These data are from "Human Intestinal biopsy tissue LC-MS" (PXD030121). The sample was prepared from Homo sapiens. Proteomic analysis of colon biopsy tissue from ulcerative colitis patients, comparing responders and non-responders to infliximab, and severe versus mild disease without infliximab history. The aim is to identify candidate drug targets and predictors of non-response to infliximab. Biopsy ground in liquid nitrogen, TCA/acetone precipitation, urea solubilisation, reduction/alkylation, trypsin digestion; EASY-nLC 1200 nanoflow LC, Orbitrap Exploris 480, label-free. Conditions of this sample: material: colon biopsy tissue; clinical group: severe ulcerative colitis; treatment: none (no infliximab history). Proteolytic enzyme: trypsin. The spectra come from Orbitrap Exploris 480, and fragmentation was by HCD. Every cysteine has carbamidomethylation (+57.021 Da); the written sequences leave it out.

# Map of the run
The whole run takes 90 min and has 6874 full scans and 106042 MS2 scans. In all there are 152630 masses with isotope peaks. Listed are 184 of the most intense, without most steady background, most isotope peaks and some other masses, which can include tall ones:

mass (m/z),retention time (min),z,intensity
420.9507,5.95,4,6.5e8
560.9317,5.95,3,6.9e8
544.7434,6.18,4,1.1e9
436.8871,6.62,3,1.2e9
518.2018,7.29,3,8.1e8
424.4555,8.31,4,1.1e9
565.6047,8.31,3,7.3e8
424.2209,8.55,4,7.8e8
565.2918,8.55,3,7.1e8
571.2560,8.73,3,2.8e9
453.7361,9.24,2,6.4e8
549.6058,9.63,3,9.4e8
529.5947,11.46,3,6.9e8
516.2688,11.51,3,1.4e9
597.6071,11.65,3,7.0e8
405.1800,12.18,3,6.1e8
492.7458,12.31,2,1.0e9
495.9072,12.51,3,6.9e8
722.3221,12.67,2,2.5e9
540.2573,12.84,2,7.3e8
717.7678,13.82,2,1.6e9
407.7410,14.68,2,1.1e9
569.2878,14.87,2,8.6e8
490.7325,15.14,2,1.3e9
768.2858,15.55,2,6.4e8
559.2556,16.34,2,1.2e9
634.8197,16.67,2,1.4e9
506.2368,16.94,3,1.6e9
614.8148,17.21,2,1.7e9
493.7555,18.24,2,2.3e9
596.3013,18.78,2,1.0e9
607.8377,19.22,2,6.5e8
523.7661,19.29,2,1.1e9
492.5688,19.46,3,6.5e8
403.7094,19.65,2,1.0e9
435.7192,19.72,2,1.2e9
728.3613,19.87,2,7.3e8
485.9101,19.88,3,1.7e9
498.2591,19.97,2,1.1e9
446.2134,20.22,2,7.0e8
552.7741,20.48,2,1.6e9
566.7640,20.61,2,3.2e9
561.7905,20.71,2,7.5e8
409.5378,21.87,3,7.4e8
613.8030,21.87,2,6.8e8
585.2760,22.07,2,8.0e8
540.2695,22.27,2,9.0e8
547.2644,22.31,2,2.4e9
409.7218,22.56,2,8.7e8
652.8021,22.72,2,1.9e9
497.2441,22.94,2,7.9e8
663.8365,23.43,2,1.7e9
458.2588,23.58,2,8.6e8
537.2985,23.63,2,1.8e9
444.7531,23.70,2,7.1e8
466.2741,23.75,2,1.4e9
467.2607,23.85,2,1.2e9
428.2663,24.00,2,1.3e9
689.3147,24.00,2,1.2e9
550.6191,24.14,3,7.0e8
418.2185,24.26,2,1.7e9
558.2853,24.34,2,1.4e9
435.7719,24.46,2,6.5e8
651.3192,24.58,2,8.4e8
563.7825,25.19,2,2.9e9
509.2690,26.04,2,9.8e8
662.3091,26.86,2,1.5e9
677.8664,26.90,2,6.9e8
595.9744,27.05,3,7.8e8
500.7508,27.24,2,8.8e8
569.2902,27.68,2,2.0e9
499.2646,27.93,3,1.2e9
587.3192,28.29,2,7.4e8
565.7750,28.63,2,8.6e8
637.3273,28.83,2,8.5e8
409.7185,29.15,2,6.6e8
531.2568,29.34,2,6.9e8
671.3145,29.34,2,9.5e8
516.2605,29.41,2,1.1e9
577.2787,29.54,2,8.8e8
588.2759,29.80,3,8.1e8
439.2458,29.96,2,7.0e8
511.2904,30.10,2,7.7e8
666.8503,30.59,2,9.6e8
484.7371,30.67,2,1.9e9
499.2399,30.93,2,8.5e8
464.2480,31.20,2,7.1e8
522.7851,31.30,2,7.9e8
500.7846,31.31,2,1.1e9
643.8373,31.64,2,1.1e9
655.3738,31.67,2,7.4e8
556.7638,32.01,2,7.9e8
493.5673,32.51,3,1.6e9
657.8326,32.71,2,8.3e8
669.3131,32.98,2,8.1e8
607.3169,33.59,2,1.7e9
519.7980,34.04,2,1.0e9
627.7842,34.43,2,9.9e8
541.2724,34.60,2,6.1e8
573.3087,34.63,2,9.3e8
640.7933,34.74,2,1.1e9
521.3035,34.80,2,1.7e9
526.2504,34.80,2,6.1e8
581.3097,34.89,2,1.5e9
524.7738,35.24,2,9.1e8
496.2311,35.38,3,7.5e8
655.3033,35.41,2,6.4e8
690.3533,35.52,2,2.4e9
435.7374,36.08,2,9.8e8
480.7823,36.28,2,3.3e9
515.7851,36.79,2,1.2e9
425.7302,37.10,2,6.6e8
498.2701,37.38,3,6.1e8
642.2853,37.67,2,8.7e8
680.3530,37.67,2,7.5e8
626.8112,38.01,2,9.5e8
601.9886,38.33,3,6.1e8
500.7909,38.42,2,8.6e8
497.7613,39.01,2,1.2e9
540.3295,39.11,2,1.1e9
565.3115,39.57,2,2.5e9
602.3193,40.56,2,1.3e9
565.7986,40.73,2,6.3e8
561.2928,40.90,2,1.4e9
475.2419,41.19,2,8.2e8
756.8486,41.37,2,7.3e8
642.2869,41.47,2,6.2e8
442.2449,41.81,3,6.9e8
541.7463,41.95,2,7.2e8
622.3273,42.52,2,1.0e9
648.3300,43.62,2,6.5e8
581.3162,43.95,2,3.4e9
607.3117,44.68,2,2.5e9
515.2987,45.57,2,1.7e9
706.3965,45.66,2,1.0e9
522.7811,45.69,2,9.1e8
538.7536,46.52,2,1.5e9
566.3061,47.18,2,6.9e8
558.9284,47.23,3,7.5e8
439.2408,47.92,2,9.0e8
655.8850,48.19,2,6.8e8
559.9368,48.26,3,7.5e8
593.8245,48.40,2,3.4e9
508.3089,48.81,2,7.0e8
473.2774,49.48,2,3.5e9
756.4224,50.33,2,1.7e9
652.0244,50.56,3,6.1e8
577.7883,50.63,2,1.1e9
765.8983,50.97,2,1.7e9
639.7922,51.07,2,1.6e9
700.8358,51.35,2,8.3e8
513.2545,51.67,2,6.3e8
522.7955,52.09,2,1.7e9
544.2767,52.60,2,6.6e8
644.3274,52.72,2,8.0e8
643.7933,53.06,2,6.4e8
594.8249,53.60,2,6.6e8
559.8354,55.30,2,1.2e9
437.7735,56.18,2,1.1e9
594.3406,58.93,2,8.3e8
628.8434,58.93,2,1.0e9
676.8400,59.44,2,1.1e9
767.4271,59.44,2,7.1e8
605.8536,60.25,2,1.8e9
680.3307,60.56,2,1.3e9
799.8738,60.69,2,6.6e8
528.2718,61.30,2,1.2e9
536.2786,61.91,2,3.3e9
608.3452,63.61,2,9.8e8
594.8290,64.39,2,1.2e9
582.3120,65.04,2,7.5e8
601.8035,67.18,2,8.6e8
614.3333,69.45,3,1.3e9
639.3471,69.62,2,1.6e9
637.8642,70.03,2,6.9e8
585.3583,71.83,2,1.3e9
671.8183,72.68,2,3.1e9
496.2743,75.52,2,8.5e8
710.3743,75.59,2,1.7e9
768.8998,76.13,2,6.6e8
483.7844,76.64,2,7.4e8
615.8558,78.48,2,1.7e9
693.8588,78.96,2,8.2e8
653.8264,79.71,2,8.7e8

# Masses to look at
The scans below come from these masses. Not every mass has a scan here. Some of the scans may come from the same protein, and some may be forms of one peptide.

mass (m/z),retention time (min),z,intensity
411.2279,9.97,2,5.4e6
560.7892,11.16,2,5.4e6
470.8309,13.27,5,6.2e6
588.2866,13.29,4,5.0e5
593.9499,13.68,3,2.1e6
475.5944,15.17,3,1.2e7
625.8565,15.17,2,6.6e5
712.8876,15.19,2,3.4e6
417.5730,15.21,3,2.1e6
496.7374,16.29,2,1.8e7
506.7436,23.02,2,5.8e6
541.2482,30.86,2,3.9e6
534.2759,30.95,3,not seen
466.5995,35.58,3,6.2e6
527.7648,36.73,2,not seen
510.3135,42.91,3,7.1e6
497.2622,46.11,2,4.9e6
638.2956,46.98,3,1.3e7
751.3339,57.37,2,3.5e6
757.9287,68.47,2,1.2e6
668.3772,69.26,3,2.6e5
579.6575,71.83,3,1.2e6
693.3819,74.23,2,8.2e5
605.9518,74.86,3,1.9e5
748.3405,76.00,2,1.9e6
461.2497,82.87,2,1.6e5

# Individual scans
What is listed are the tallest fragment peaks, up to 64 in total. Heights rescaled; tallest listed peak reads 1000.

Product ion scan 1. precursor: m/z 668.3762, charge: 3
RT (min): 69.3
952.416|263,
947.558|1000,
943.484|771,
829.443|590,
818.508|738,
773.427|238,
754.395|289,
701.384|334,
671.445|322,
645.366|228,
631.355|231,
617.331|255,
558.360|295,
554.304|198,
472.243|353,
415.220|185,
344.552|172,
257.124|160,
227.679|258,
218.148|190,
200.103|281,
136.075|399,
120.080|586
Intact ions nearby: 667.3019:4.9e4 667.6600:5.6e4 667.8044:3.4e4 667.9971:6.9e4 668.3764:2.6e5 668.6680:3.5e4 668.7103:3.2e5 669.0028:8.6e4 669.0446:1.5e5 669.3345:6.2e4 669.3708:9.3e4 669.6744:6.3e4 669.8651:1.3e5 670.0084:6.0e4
Fragment ions:
| m/z | ion |
|---|---|
| 218.148 | y2 |
| 558.360 | y5 |
| 671.445 | y6 |
| 818.508 | y7 |
| 947.558 | y8 |
| 701.384 | b7 |
| 829.443 | b8 |
| 415.220 | b8++ |
| 943.484 | b9 |
| 472.243 | b9++ |
| 200.103 | internal AQ |
| 120.080 | immonium F |
Ranked matches:
1) KLEATSAQNIEFLQVIAK (confidence 90%)
Source protein: Outer dense fiber protein 2 (ODF2, Q5BJF6)

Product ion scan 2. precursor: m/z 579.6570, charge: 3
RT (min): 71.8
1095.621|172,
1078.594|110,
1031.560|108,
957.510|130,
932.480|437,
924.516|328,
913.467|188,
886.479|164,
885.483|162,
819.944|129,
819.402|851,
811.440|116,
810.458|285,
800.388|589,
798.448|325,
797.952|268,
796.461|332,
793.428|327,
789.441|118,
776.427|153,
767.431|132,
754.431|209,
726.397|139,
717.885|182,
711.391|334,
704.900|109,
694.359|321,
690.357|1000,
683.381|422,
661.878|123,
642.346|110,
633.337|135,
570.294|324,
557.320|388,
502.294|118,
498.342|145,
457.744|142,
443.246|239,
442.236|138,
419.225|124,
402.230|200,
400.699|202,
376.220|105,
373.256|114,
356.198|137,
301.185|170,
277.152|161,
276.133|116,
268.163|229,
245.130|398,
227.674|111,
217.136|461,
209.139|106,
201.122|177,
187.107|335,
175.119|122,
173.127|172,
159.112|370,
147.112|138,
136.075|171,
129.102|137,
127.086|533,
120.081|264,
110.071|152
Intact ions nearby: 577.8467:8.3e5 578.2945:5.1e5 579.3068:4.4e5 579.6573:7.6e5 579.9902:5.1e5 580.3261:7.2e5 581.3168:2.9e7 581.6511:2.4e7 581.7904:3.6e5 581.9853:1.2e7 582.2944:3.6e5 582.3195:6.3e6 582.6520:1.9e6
Fragment ions:
| m/z | ion |
|---|---|
| 147.112 | y1 |
| 442.236 | y4 |
| 570.294 | y5 |
| 683.381 | y6 |
| 796.461 | y7 |
| 924.516 | y8 |
| 1095.621 | y9 |
| 661.878 | y11++ |
| 726.397 | y12++ |
| 187.107 | b2 |
| 642.346 | b6 |
| 129.102 | y1-H2O |
| 1078.594 | y9-NH3 |
| 717.885 | y12-NH3++ |
| 268.163 | b3-H2O |
| 159.112 | a2 |
| 110.071 | immonium H |
Ranked matches:
1) VSVENIK[+43.0058]QLLQSAHK (confidence 90%)
Source protein: Anamorsin (CIAPIN1, Q6FI81)

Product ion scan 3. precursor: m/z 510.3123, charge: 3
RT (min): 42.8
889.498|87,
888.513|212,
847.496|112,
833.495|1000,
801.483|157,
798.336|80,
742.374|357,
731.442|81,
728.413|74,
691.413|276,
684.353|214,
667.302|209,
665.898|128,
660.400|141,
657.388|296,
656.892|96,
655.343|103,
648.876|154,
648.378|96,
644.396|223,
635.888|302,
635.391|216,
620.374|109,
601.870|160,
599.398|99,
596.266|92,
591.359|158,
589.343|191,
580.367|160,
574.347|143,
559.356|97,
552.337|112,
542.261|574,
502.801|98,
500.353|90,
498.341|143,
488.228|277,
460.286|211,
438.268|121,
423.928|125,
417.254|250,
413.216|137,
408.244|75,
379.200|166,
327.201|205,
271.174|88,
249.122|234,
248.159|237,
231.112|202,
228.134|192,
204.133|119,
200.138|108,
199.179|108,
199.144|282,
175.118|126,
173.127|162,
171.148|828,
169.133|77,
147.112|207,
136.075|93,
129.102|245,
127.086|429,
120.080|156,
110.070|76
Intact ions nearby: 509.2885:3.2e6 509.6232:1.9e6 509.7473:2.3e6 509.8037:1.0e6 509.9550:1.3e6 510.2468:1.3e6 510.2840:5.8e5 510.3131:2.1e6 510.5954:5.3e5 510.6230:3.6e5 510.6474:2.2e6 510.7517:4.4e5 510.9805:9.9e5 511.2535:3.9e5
Fragment ions:
| m/z | ion |
|---|---|
| 175.118 | y1 |
| 498.341 | y4 |
| 833.495 | y7 |
| 417.254 | y7++ |
| 502.801 | y8++ |
| 552.337 | y9++ |
| 601.870 | y10++ |
| 665.898 | y11++ |
| 199.144 | b2 |
| 327.201 | b3 |
| 271.174 | y2-NH3 |
| 408.244 | y7-H2O++ |
| 656.892 | y11-H2O++ |
| 657.388 | y11-NH3++ |
| 171.148 | a2 |
| 110.070 | immonium H |
Ranked matches:
1) VVQVVK[+43.0058]PHTPLIR (confidence 90%)
Source protein: Alpha-ketoglutarate dehydrogenase component 4 (KGD4, P82909)

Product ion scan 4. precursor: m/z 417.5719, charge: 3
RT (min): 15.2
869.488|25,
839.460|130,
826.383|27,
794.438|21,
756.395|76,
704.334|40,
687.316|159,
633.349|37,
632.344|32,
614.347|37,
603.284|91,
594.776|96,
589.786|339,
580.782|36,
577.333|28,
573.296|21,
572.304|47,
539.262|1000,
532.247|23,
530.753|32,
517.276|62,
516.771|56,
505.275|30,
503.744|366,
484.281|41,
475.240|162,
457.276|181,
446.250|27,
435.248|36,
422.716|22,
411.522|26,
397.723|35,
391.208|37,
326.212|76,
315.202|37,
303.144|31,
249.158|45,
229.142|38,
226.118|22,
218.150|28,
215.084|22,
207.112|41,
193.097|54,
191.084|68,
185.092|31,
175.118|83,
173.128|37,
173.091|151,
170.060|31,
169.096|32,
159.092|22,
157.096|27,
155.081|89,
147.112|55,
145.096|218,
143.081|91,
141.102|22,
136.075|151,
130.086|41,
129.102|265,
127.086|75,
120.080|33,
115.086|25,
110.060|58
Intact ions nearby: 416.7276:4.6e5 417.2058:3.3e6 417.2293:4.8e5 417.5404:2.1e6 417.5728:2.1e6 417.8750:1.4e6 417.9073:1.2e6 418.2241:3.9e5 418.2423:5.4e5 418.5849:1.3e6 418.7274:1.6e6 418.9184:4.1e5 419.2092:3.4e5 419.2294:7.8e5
Fragment ions:
| m/z | ion |
|---|---|
| 147.112 | y1 |
| 218.150 | y2 |
| 145.096 | y3++ |
| 457.276 | y5 |
| 229.142 | y5++ |
| 572.304 | y6 |
| 839.460 | y9 |
| 484.281 | y10++ |
| 577.333 | y12++ |
| 185.092 | b2 |
| 794.438 | b8 |
| 397.723 | b8++ |
| 446.250 | b9++ |
| 129.102 | y1-H2O |
| 130.086 | y1-NH3 |
| 157.096 | a2 |
Ranked matches:
1) PSVKPAVDPAAAK (confidence 99%)
Source protein: Anamorsin (CIAPIN1, Q6FI81)

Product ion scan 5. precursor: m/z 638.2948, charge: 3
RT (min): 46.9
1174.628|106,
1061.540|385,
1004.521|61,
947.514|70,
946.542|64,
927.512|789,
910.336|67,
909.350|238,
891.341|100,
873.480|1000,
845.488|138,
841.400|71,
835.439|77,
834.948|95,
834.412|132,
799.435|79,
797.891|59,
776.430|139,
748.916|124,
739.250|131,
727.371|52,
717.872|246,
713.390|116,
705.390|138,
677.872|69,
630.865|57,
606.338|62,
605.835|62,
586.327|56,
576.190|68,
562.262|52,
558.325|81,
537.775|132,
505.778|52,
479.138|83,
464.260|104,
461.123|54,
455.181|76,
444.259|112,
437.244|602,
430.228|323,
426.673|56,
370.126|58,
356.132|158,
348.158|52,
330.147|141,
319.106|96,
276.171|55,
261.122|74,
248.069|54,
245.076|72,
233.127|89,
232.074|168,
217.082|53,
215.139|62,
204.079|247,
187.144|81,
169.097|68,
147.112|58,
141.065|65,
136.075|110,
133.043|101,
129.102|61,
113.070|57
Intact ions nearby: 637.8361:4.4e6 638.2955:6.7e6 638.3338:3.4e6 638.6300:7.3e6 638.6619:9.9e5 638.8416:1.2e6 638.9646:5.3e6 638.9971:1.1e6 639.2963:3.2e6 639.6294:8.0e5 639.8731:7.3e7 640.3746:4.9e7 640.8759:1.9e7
Fragment ions:
| m/z | ion |
|---|---|
| 147.112 | y1 |
| 430.228 | y4 |
| 558.325 | y5 |
| 705.390 | y6 |
| 776.430 | y7 |
| 873.480 | y8 |
| 437.244 | y8++ |
| 1004.521 | y9 |
| 1061.540 | y10 |
| 1174.628 | y11 |
| 717.872 | y13++ |
| 797.891 | y14++ |
| 841.400 | y15++ |
| 232.074 | b2 |
| 319.106 | b3 |
| 479.138 | b4 |
| 576.190 | b5 |
| 739.250 | b6 |
| 909.350 | b8 |
| 129.102 | y1-H2O |
| 461.123 | b4-H2O |
| 891.341 | b8-H2O |
| 133.043 | a1 |
| 204.079 | a2 |
| 169.097 | internal PA |
| 233.127 | internal PY-CO |
| 248.069 | internal SC |
| 261.122 | internal PY |
| 276.171 | internal FK |
| 444.259 | internal PAFK |
| 136.075 | immonium Y |
Ranked matches:
1) CASCPYLGMPAFKPGEK (confidence 99%)
Source protein: Anamorsin (CIAPIN1, Q6FI81)

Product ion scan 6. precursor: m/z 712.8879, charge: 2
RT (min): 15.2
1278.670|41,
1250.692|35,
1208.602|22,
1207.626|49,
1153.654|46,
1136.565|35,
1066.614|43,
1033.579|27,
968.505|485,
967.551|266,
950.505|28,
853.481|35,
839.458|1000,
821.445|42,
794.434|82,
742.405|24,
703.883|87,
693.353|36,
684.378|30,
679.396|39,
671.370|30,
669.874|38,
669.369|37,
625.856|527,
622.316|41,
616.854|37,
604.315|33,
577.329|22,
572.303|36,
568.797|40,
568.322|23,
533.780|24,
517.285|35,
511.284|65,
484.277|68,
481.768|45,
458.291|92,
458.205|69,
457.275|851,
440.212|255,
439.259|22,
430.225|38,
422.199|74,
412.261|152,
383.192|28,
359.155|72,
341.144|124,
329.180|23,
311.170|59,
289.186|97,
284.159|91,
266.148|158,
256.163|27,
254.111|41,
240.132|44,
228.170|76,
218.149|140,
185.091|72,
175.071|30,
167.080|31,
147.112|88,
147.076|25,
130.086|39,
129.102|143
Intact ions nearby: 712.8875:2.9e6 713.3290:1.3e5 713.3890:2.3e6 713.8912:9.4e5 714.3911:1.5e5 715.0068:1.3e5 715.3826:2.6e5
Compared with scan 4, this peptide measures about 174.07 Da heavier. The two peak together, so the shorter may have broken off the longer in the ion source. Shared peaks include scan 4's y1, y2, y5, y6, y9, y10++ and y12++. Shifted by that mass: scan 4's b2 to 359.155 (b4 here), b8 to 968.505 (b10 here).
Fragment ions:
| m/z | ion |
|---|---|
| 147.112 | y1 |
| 218.149 | y2 |
| 289.186 | y3 |
| 457.275 | y5 |
| 572.303 | y6 |
| 671.370 | y7 |
| 742.405 | y8 |
| 839.458 | y9 |
| 967.551 | y10 |
| 484.277 | y10++ |
| 1066.614 | y11 |
| 1153.654 | y12 |
| 577.329 | y12++ |
| 1250.692 | y13 |
| 625.856 | y13++ |
| 669.369 | y14++ |
| 175.071 | b2 |
| 359.155 | b4 |
| 853.481 | b9 |
| 968.505 | b10 |
| 568.797 | b12++ |
| 1207.626 | b13 |
| 604.315 | b13++ |
| 1278.670 | b14 |
| 129.102 | y1-H2O |
| 130.086 | y1-NH3 |
| 821.445 | y9-H2O |
| 568.322 | y12-H2O++ |
| 616.854 | y13-H2O++ |
| 254.111 | b3-H2O |
| 341.144 | b4-H2O |
| 440.212 | b5-H2O |
| 147.076 | a2 |
| 703.883 | precursor-H2O++ |
| 167.080 | internal SP-H2O |
| 185.091 | internal SP |
| 228.170 | internal VK |
| 240.132 | internal PAA |
| 266.148 | internal PSV-H2O |
| 284.159 | internal PSV |
| 311.170 | internal PAAA |
| 383.192 | internal PAVD |
| 669.874 | y14++ iso1 |
Ranked matches:
1) SSPSVKPAVDPAAAK (confidence 99%)
Source protein: Anamorsin (CIAPIN1, Q6FI81)

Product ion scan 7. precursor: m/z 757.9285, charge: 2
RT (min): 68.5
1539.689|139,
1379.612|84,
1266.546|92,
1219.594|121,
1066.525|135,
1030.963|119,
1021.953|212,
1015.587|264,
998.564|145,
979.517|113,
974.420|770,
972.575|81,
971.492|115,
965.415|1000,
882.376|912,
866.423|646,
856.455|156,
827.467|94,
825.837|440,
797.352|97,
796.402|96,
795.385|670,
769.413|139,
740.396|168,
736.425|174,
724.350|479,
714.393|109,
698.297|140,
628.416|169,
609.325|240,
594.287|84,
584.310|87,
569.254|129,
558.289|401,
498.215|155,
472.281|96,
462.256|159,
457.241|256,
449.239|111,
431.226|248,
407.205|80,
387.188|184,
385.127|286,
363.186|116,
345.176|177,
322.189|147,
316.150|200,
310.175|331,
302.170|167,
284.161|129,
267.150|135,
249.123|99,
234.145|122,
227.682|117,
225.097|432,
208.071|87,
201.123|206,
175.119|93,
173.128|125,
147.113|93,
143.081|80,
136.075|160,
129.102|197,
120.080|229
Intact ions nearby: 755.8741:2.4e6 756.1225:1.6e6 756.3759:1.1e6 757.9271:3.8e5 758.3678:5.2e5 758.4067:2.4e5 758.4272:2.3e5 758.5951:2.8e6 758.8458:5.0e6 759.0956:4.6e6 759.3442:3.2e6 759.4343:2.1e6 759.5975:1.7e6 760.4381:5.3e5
Fragment ions: no assignments
Ranked matches: unassigned

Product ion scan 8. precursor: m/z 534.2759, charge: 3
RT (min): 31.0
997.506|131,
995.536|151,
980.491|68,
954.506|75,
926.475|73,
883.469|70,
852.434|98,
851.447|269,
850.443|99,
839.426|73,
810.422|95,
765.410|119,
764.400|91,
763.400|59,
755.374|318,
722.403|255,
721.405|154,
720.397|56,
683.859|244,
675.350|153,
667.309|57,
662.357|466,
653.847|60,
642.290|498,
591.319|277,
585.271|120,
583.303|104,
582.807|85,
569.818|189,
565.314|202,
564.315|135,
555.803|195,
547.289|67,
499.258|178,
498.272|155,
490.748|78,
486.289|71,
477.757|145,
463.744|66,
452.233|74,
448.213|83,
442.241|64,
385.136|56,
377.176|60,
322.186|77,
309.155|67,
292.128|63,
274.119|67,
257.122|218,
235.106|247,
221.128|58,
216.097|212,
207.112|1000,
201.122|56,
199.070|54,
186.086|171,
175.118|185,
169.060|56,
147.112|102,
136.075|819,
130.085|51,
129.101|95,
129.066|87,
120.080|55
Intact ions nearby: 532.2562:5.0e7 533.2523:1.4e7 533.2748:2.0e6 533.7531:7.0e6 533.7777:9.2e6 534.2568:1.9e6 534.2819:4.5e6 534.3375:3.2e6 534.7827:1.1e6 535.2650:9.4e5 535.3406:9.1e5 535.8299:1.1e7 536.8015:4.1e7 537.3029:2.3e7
Fragment ions:
| m/z | ion |
|---|---|
| 175.118 | y1 |
| 377.176 | y3 |
| 448.213 | y4 |
| 585.271 | y5 |
| 642.290 | y6 |
| 755.374 | y7 |
| 926.475 | y8 |
| 463.744 | y8++ |
| 997.506 | y9 |
| 499.258 | y9++ |
| 555.803 | y10++ |
| 591.319 | y11++ |
| 683.859 | y13++ |
| 235.106 | b2 |
| 292.128 | b3 |
| 675.350 | b7 |
| 216.097 | y4-NH3++ |
| 980.491 | y9-NH3 |
| 490.748 | y9-NH3++ |
| 547.289 | y10-NH3++ |
| 582.807 | y11-NH3++ |
| 274.119 | b3-H2O |
| 207.112 | a2 |
| 186.086 | internal GQ |
| 257.122 | internal GQA |
| 136.075 | immonium Y |
Ranked matches:
1) AYGQALAK[+43.0058]LGHASDR (confidence 90%)
Source protein: Transketolase (TKT, P29401)

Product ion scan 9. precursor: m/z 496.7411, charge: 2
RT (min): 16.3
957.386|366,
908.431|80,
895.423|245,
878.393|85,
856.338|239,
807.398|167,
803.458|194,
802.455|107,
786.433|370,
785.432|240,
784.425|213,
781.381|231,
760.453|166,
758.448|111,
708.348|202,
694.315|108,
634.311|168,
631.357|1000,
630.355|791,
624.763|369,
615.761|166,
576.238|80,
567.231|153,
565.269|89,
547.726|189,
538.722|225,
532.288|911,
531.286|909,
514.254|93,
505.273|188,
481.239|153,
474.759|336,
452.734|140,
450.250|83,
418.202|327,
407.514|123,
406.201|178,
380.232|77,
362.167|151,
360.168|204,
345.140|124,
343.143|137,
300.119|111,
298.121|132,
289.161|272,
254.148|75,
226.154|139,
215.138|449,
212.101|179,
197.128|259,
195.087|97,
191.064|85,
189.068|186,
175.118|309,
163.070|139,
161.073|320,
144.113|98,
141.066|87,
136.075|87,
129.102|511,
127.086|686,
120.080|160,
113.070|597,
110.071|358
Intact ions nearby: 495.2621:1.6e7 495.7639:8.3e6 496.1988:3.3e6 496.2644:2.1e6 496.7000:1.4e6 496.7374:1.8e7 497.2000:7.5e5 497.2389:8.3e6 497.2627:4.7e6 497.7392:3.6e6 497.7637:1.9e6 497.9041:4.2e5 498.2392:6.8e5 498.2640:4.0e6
Fragment ions:
| m/z | ion |
|---|---|
| 175.118 | y1 |
| 406.201 | y4 |
| 505.273 | y5 |
| 634.311 | y6 |
| 781.381 | y7 |
| 895.423 | y8 |
| 212.101 | b2 |
| 878.393 | y8-NH3 |
| 120.080 | immonium F |
Ranked matches:
1) PNFEVGSSR (confidence 90%)
Source protein: Anamorsin (CIAPIN1, Q6FI81)

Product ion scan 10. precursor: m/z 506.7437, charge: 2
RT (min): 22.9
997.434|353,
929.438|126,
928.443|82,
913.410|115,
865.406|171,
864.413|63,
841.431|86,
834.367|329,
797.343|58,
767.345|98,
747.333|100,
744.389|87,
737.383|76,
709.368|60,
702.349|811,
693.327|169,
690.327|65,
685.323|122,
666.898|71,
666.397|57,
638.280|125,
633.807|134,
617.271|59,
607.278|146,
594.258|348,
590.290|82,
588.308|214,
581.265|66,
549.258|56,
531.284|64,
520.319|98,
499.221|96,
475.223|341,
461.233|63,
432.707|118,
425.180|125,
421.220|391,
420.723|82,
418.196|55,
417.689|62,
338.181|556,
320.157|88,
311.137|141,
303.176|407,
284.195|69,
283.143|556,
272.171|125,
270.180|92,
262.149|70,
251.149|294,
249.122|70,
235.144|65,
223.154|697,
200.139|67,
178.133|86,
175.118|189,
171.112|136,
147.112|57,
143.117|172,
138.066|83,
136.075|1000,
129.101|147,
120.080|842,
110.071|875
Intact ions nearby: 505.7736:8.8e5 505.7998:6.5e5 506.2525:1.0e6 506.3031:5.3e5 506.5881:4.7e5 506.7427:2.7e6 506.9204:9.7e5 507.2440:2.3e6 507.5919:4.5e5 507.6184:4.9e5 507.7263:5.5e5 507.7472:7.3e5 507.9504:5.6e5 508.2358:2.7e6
Fragment ions:
| m/z | ion |
|---|---|
| 175.118 | y1 |
| 303.176 | y2 |
| 475.223 | y4 |
| 588.308 | y5 |
| 702.349 | y6 |
| 865.406 | y7 |
| 311.137 | b2 |
| 425.180 | b3 |
| 685.323 | y6-NH3 |
| 283.143 | a2 |
| 120.080 | immonium F |
| 136.075 | immonium Y |
Ranked matches:
1) FYNIGDQR (confidence 99%)
Source protein: Target of Nesh-SH3 (ABI3BP, Q7Z7G0)

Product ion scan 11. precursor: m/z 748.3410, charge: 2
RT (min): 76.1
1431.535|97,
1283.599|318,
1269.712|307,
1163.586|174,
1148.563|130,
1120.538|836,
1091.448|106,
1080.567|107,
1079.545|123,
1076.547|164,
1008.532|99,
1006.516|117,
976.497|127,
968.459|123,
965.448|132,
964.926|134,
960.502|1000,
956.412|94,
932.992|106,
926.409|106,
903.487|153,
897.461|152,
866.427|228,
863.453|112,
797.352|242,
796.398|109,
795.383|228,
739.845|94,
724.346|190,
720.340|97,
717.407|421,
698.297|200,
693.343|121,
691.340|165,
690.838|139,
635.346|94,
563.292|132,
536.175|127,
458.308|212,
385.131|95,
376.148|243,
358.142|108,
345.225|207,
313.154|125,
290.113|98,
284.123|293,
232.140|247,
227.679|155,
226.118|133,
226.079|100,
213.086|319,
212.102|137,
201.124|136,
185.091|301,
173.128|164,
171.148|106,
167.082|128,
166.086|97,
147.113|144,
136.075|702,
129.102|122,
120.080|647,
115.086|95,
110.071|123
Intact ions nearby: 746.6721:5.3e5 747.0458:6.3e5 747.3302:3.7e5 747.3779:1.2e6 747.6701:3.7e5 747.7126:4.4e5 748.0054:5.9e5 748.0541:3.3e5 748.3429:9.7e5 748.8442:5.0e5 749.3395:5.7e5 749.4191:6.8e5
Fragment ions:
| m/z | ion |
|---|---|
| 232.140 | y2 |
| 345.225 | y3 |
| 458.308 | y4 |
| 717.407 | y6 |
| 903.487 | y7 |
| 960.502 | y8 |
| 1120.538 | y9 |
| 1283.599 | y10 |
| 690.838 | y11++ |
| 213.086 | b2 |
| 376.148 | b3 |
| 536.175 | b4 |
| 358.142 | b3-H2O |
| 185.091 | a2 |
| 136.075 | immonium Y |
| 691.340 | y11++ iso1 |
Ranked matches:
1) DPYCGWCVLLGR (confidence 99%)
Source protein: Plexin-B1 (PLXNB1, O43157)

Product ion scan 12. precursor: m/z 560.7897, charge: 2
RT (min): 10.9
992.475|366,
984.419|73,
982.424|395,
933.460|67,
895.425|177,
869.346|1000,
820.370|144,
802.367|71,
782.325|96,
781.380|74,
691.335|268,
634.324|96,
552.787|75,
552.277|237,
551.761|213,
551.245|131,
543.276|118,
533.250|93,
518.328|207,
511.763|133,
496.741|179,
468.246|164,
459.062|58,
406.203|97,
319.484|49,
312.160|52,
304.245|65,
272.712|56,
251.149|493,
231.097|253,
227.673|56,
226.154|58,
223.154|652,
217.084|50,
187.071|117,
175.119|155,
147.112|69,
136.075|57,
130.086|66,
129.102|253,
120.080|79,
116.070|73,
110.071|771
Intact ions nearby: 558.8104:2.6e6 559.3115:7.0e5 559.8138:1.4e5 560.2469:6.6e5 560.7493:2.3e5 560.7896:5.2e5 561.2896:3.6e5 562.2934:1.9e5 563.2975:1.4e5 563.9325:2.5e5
Against scan 9, this peptide measures about 128.10 Da heavier. Recurring here: scan 9's y1, y4, y7 and y8.
Fragment ions:
| m/z | ion |
|---|---|
| 175.119 | y1 |
| 406.203 | y4 |
| 781.380 | y7 |
| 895.425 | y8 |
| 992.475 | y9 |
| 496.741 | y9++ |
| 226.154 | b2 |
| 552.277 | precursor-NH3++ |
| 120.080 | immonium F |
Ranked matches:
1) KPNFEVGSSR (confidence 99%)
Source protein: Anamorsin (CIAPIN1, Q6FI81)

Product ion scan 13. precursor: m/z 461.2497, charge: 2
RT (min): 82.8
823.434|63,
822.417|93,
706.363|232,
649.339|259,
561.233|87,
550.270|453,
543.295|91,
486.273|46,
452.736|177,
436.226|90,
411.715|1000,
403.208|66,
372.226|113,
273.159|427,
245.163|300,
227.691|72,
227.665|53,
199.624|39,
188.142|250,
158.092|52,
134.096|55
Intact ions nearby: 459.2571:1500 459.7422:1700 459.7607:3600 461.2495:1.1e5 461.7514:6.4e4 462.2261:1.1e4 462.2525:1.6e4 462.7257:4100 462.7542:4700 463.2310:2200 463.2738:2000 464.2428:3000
Fragment ions: no assignments
Ranked matches: unknown

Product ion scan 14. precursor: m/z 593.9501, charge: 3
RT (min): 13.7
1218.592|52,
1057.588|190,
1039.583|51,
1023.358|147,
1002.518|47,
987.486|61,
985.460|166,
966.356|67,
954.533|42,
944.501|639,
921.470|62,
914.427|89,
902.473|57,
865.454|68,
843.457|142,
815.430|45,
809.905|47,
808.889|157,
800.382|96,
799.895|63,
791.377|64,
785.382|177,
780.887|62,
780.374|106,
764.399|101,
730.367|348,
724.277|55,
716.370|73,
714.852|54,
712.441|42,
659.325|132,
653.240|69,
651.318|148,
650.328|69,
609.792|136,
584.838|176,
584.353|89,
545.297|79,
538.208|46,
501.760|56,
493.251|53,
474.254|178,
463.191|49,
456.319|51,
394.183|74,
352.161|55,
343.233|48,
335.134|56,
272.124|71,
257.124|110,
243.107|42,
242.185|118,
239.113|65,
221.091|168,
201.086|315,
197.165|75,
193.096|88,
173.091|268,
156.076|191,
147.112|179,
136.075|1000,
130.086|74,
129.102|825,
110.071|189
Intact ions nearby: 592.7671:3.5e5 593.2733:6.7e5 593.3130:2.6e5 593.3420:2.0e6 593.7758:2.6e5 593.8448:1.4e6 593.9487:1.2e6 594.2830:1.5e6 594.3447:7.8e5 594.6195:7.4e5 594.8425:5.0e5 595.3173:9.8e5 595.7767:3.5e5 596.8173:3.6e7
Fragment ions:
| m/z | ion |
|---|---|
| 156.076 | y1 |
| 257.124 | y2 |
| 394.183 | y3 |
| 493.251 | y4 |
| 651.318 | y6 |
| 764.399 | y7 |
| 865.454 | y8 |
| 1002.518 | y9 |
| 501.760 | y9++ |
| 1218.592 | y11 |
| 609.792 | y11++ |
| 659.325 | y12++ |
| 780.374 | y14++ |
| 808.889 | y15++ |
| 221.091 | b2 |
| 335.134 | b3 |
| 463.191 | b4 |
| 239.113 | y2-H2O |
| 650.328 | y12-H2O++ |
| 714.852 | y13-NH3++ |
| 799.895 | y15-H2O++ |
| 800.382 | y15-NH3++ |
| 193.096 | a2 |
| 110.071 | immonium H |
| 136.075 | immonium Y |
Ranked matches:
1) YGNQVSEHTLGTVHTH (confidence 99%)
Source protein: Amine oxidase [copper-containing] 3 (AOC3, Q16853)

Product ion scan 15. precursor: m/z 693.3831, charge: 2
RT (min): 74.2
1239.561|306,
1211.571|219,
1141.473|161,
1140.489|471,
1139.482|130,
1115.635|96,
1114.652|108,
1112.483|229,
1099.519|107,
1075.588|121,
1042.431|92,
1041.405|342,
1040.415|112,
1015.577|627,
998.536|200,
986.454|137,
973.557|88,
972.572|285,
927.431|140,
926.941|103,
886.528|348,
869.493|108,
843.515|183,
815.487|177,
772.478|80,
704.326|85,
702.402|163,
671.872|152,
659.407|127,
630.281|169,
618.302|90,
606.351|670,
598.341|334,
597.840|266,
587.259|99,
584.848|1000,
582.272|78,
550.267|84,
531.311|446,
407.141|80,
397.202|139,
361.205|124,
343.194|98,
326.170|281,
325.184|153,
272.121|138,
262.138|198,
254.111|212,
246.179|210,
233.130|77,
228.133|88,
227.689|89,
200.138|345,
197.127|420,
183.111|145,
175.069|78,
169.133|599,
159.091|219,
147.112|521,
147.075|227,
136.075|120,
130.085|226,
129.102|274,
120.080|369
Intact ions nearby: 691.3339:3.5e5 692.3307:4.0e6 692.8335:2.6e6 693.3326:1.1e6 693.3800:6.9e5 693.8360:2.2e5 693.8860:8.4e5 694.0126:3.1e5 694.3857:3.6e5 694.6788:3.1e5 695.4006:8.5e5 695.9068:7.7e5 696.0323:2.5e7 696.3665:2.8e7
Fragment ions:
| m/z | ion |
|---|---|
| 147.112 | y1 |
| 262.138 | y2 |
| 361.205 | y3 |
| 531.311 | y5 |
| 702.402 | y6 |
| 815.487 | y7 |
| 886.528 | y8 |
| 1015.577 | y9 |
| 1114.652 | y10 |
| 606.351 | y11++ |
| 175.069 | b2 |
| 272.121 | b3 |
| 129.102 | y1-H2O |
| 130.085 | y1-NH3 |
| 343.194 | y3-H2O |
| 869.493 | y8-NH3 |
| 998.536 | y9-NH3 |
| 597.840 | y11-NH3++ |
| 254.111 | b3-H2O |
| 147.075 | a2 |
| 326.170 | internal PVE |
| 397.202 | internal PVEA |
| 598.341 | y11-NH3++ iso1 |
Ranked matches:
1) SSPVEALK[+43.0058]GLVDK (confidence 90%)
Source protein: Anamorsin (CIAPIN1, Q6FI81)

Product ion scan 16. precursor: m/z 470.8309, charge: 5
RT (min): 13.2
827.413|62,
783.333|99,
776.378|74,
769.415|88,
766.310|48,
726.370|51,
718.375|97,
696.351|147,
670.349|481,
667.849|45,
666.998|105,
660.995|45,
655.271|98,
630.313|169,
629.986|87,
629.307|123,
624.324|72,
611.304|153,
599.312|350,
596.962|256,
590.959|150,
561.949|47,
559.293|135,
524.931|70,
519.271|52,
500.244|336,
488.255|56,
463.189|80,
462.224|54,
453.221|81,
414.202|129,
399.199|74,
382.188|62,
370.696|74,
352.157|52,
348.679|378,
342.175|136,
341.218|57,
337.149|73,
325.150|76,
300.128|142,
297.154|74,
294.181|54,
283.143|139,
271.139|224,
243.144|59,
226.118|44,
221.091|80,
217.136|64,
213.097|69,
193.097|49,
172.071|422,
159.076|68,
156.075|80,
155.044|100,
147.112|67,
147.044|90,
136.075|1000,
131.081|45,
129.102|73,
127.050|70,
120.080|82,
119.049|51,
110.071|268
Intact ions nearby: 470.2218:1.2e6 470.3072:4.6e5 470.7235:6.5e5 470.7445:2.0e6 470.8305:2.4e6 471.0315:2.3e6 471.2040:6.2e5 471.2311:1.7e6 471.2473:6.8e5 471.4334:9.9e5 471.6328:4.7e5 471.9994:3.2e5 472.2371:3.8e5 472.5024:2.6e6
Against scan 14, the neutral mass is about 570.29 Da heavier. Shared peaks include that scan's b2 and b4. Shifted by that mass: that scan's y1 to 726.370 (y6 here), y2 to 827.413 (y7 here).
Fragment ions:
| m/z | ion |
|---|---|
| 147.112 | y1 |
| 294.181 | y2 |
| 726.370 | y6 |
| 827.413 | y7 |
| 611.304 | y11++ |
| 667.849 | y12++ |
| 718.375 | y13++ |
| 524.931 | y14+++ |
| 596.962 | y16+++ |
| 629.986 | y17+++ |
| 221.091 | b2 |
| 463.189 | b4 |
| 129.102 | y1-H2O |
| 193.097 | a2 |
| 300.128 | internal GNQ |
| 342.175 | internal NQV |
| 399.199 | internal GNQV |
| 110.071 | immonium H |
| 120.080 | immonium F |
| 136.075 | immonium Y |
Ranked matches:
1) YGNQVSEHTLGTVHTHSAHFK (confidence 99%)
Source protein: Amine oxidase [copper-containing] 3 (AOC3, Q16853)

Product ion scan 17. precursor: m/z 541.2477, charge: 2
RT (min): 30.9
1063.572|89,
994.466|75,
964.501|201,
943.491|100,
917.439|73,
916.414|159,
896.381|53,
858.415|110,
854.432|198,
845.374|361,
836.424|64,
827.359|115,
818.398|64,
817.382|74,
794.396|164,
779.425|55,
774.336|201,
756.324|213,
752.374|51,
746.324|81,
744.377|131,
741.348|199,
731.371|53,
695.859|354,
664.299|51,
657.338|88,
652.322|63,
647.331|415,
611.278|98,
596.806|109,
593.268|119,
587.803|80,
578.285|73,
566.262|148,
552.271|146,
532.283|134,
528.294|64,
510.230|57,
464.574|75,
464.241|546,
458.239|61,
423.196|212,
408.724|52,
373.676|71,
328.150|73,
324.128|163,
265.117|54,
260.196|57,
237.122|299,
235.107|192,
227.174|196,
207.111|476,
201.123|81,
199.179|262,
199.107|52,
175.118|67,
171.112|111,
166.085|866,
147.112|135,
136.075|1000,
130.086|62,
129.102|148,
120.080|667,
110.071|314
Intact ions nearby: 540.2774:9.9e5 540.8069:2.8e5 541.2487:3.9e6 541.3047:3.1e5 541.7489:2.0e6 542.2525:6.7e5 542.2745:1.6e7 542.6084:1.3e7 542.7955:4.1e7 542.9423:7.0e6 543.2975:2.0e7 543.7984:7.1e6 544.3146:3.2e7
Fragment ions:
| m/z | ion |
|---|---|
| 166.085 | y1 |
| 237.122 | y2 |
| 324.128 | b3 |
| 423.196 | b4 |
| 510.230 | b5 |
| 611.278 | b6 |
| 774.336 | b7 |
| 845.374 | b8 |
| 916.414 | b9 |
| 593.268 | b6-H2O |
| 756.324 | b7-H2O |
| 827.359 | b8-H2O |
| 817.382 | a8 |
| 207.111 | internal YA-CO |
| 235.107 | internal YA |
| 265.117 | internal TY |
| 110.071 | immonium H |
| 120.080 | immonium F |
| 136.075 | immonium Y |
Ranked matches:
1) ADHVSTYAAF (confidence 99%)
Source protein: HLA class II histocompatibility antigen, DP alpha 1 chain (HLA-DPA1, P20036)

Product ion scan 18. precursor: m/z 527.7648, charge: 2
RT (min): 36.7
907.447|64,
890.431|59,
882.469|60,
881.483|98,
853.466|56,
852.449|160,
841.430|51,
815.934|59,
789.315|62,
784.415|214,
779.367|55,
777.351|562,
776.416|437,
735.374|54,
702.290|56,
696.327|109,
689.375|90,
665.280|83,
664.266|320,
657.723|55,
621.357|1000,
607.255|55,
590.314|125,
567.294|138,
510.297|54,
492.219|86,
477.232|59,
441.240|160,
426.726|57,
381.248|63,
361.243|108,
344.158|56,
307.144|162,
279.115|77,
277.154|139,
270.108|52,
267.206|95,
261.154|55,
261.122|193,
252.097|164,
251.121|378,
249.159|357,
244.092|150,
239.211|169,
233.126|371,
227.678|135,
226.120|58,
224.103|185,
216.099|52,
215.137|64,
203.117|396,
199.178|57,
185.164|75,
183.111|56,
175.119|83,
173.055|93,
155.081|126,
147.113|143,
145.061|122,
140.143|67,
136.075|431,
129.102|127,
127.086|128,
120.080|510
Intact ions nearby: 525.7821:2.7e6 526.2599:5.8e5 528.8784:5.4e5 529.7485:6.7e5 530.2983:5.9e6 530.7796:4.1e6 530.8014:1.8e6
Fragment ions:
| m/z | ion |
|---|---|
| 147.113 | y1 |
| 261.154 | y2 |
| 477.232 | y4 |
| 590.314 | y5 |
| 689.375 | y6 |
| 776.416 | y7 |
| 907.447 | y8 |
| 279.115 | b2 |
| 129.102 | y1-H2O |
| 890.431 | y8-NH3 |
| 251.121 | a2 |
| 120.080 | immonium F |
Ranked matches:
1) FMSVLDTNK (confidence 99%)
Source protein: Protein S100-A3 (S100A3, P33764)

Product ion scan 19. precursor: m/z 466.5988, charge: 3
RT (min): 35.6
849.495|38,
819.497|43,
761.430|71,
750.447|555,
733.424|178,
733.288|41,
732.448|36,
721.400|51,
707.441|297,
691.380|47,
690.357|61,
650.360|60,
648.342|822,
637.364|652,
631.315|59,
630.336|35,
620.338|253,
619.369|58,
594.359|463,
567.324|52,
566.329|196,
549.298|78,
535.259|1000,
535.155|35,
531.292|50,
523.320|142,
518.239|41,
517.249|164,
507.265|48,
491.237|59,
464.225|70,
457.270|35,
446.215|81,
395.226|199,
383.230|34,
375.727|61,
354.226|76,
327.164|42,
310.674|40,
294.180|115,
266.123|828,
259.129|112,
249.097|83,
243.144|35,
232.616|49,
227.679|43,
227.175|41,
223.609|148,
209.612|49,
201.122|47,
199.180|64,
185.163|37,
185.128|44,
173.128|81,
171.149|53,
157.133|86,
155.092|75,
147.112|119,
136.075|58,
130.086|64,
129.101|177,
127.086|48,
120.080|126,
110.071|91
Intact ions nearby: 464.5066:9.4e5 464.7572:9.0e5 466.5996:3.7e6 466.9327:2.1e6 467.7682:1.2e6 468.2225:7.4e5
Fragment ions:
| m/z | ion |
|---|---|
| 147.112 | y1 |
| 294.180 | y2 |
| 395.226 | y3 |
| 566.329 | y4 |
| 637.364 | y5 |
| 750.447 | y6 |
| 375.727 | y6++ |
| 266.123 | b2 |
| 464.225 | b4 |
| 232.616 | b4++ |
| 535.259 | b5 |
| 648.342 | b6 |
| 761.430 | b7 |
| 129.101 | y1-H2O |
| 130.086 | y1-NH3 |
| 549.298 | y4-NH3 |
| 620.338 | y5-NH3 |
| 310.674 | y5-NH3++ |
| 733.424 | y6-NH3 |
| 249.097 | b2-NH3 |
| 446.215 | b4-H2O |
| 223.609 | b4-H2O++ |
| 517.249 | b5-H2O |
| 518.239 | b5-NH3 |
| 259.129 | b5-H2O++ |
| 630.336 | b6-H2O |
| 631.315 | b6-NH3 |
| 507.265 | a5 |
| 157.133 | internal AI-CO |
| 185.128 | internal AI |
| 199.180 | internal II-CO |
| 227.175 | internal II |
| 243.144 | internal AK[+43.0058] |
| 327.164 | internal QPT |
| 383.230 | internal PTAI |
| 110.071 | immonium H |
| 120.080 | immonium F |
Ranked matches:
1) HQPTAIIAK[+43.0058]TFK (confidence 90%)
Source protein: Transketolase (TKT, P29401)

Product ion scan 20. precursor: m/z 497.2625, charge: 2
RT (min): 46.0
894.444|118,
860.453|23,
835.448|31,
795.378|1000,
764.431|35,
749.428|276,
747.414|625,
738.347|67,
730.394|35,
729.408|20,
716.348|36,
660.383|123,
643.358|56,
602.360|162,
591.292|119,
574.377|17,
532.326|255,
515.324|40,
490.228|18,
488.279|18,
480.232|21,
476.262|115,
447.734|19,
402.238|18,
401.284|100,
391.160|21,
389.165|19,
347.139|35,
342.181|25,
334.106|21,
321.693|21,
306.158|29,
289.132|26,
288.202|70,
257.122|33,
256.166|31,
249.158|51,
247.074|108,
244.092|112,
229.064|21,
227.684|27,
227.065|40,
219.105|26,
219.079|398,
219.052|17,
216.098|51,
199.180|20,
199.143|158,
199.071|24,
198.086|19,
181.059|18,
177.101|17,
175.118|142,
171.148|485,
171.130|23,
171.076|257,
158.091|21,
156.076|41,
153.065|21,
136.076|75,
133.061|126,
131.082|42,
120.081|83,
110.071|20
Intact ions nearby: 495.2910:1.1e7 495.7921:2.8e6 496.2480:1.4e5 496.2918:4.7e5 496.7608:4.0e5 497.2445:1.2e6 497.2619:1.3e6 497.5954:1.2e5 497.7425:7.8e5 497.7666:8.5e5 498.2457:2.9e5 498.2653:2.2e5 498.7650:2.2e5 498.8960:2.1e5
Fragment ions:
| m/z | ion |
|---|---|
| 175.118 | y1 |
| 306.158 | y2 |
| 476.262 | y4 |
| 591.292 | y5 |
| 738.347 | y6 |
| 795.378 | y7 |
| 894.444 | y8 |
| 447.734 | y8++ |
| 199.143 | b2 |
| 256.166 | b3 |
| 158.091 | y1-NH3 |
| 289.132 | y2-NH3 |
| 171.148 | a2 |
| 391.160 | internal GFDA |
| 120.081 | immonium F |
Ranked matches:
1) VVGFDAVMR (confidence 99%)
Source protein: Protein transport protein Sec24C (SEC24C, P53992)
Likely co-fragmented peptide: DMSQMILR (2+), giving b2 247.074, y2 288.202, b3 334.106, y3 401.284, y4 532.326, y5 660.383, y6 747.414

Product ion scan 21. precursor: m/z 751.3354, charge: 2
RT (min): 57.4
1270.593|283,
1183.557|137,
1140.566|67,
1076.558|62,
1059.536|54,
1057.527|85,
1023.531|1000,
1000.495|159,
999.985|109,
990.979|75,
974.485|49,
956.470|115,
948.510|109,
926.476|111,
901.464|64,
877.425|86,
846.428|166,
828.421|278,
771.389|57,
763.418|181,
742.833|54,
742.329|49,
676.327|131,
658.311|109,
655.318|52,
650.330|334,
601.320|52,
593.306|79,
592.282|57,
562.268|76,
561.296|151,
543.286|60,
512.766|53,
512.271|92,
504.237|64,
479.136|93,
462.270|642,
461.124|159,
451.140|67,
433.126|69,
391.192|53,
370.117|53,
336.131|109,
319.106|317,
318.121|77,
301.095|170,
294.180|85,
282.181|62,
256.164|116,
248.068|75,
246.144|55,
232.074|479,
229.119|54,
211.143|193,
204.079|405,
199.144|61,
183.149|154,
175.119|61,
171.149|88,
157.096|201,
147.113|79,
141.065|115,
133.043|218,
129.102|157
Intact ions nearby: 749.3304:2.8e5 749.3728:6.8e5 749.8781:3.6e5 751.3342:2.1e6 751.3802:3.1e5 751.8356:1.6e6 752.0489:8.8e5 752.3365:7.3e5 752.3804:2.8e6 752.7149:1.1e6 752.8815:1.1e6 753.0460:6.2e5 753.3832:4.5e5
Compared with scan 5, this peptide measures about 411.21 Da lighter. Shared peaks include scan 5's b2, b3, b4 and y1. Shifted by that mass: that scan's y6 to 294.180 (y2 here), y8 to 462.270 (y4 here), y9 to 593.306 (y5 here), y10 to 650.330 (y6 here), y11 to 763.418 (y7 here).
Fragment ions:
| m/z | ion |
|---|---|
| 147.113 | y1 |
| 294.180 | y2 |
| 462.270 | y4 |
| 593.306 | y5 |
| 650.330 | y6 |
| 763.418 | y7 |
| 926.476 | y8 |
| 1023.531 | y9 |
| 512.271 | y9++ |
| 1183.557 | y10 |
| 592.282 | y10++ |
| 1270.593 | y11 |
| 232.074 | b2 |
| 319.106 | b3 |
| 479.136 | b4 |
| 129.102 | y1-H2O |
| 301.095 | b3-H2O |
| 461.124 | b4-H2O |
| 133.043 | a1 |
| 204.079 | a2 |
| 451.140 | a4 |
| 742.329 | precursor-H2O++ |
| 248.068 | internal SC |
| 562.268 | internal PYLGM |
| 742.833 | precursor-H2O++ iso1 |
Ranked matches:
1) CASCPYLGMPAFK (confidence 99%)
Source protein: Anamorsin (CIAPIN1, Q6FI81)

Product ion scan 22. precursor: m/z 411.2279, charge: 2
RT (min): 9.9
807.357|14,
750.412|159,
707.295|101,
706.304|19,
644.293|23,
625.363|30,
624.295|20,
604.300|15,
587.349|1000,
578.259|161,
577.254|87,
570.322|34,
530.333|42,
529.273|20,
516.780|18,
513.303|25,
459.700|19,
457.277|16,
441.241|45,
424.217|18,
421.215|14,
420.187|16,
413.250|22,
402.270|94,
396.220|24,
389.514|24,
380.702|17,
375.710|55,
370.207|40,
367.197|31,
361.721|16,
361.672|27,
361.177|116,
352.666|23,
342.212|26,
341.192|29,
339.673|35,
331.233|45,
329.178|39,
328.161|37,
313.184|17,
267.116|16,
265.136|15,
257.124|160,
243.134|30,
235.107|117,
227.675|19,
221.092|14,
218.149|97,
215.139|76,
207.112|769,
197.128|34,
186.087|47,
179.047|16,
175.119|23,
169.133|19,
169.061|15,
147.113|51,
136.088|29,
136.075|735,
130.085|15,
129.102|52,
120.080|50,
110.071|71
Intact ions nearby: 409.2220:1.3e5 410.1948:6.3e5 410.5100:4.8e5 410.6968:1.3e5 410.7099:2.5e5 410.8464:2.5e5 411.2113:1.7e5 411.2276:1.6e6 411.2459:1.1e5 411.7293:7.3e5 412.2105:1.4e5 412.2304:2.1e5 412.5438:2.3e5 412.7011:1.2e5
Fragment ions:
| m/z | ion |
|---|---|
| 147.113 | y1 |
| 218.149 | y2 |
| 331.233 | y3 |
| 402.270 | y4 |
| 530.333 | y5 |
| 587.349 | y6 |
| 750.412 | y7 |
| 375.710 | y7++ |
| 235.107 | b2 |
| 420.187 | b4 |
| 129.102 | y1-H2O |
| 130.085 | y1-NH3 |
| 513.303 | y5-NH3 |
| 570.322 | y6-NH3 |
| 367.197 | y7-NH3++ |
| 207.112 | a2 |
| 186.087 | internal GQ |
| 221.092 | internal YG |
| 257.124 | internal GQA |
| 313.184 | internal QAL |
| 370.207 | internal GQAL |
| 136.075 | immonium Y |
Ranked matches:
1) AYGQALAK (confidence 99%)
Source protein: Transketolase (TKT, P29401)

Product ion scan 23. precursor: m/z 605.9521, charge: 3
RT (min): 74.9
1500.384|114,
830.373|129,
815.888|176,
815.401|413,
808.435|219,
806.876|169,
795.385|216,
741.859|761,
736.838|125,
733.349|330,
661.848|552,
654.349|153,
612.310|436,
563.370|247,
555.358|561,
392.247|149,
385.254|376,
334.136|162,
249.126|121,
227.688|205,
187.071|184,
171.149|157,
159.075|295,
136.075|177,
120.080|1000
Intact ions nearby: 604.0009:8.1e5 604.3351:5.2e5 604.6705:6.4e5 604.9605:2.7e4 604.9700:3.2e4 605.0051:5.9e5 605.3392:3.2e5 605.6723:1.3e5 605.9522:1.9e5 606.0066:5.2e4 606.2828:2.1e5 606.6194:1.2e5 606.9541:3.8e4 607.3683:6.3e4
Fragment ions:
| m/z | ion |
|---|---|
| 385.254 | y3 |
| 555.358 | y5 |
| 612.310 | y10++ |
| 661.848 | y11++ |
| 741.859 | y12++ |
| 815.401 | y13++ |
| 187.071 | b2 |
| 334.136 | b3 |
| 733.349 | y12-NH3++ |
| 806.876 | y13-NH3++ |
| 159.075 | a2 |
| 120.080 | immonium F |
Ranked matches:
1) DAFCVFEQNQGLPLR, carrying a sodium ion in place of a proton (+21.982 Da) at an undetermined site (confidence 40%)
Source protein: Amine oxidase [copper-containing] 3 (AOC3, Q16853), if the peptide is right

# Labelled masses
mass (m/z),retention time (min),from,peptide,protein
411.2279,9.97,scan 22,AYGQALAK,TKT
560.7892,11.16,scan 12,KPNFEVGSSR,CIAPIN1
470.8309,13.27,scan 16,YGNQVSEHTLGTVHTHSAHFK,AOC3
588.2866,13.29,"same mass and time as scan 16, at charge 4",YGNQVSEHTLGTVHTHSAHFK,AOC3
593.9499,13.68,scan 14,YGNQVSEHTLGTVHTH,AOC3
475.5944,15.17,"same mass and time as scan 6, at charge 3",SSPSVKPAVDPAAAK,CIAPIN1
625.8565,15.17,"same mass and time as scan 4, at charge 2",PSVKPAVDPAAAK,CIAPIN1
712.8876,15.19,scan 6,SSPSVKPAVDPAAAK,CIAPIN1
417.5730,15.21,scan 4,PSVKPAVDPAAAK,CIAPIN1
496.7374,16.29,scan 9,PNFEVGSSR,CIAPIN1
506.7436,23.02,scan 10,FYNIGDQR,ABI3BP
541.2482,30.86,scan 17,ADHVSTYAAF,HLA-DPA1
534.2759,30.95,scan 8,AYGQALAK[+43.0058]LGHASDR,TKT
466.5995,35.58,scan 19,HQPTAIIAK[+43.0058]TFK,TKT
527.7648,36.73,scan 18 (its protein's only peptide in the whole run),FMSVLDTNK,S100A3 (rests on one peptide)
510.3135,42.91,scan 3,VVQVVK[+43.0058]PHTPLIR,KGD4
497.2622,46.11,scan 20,VVGFDAVMR,SEC24C
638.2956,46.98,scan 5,CASCPYLGMPAFKPGEK,CIAPIN1
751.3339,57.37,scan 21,CASCPYLGMPAFK,CIAPIN1
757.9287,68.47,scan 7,unknown,-
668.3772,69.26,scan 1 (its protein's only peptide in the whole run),KLEATSAQNIEFLQVIAK,ODF2 (rests on one peptide)
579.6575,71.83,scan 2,VSVENIK[+43.0058]QLLQSAHK,CIAPIN1
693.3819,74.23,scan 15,SSPVEALK[+43.0058]GLVDK,CIAPIN1
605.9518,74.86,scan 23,DAFCVFEQNQGLPLR with a sodium ion in place of a proton (+21.982 Da); the site is not settled (only a guess),"AOC3, if the peptide is right"
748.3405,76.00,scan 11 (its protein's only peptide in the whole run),DPYCGWCVLLGR,PLXNB1 (rests on one peptide)
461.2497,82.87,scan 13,unknown,-

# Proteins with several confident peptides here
- Scans 2, 4, 5, 6, 9, 12, 15 and 21: 8 peptides of Anamorsin (CIAPIN1, Q6FI81). These scans cover residues 19-31, 42-56, 163-172, 182-196 and 285-301 of its 312 residues.
- Scans 8, 19 and 22: 3 peptides of Transketolase (TKT, P29401). These scans cover residues 233-244 and 320-334 of its 623 residues.
- Scans 14 and 16: 2 peptides of Amine oxidase [copper-containing] 3 (AOC3, Q16853). These scans cover residues 507-527 of its 763 residues. Scan 23 may belong here too.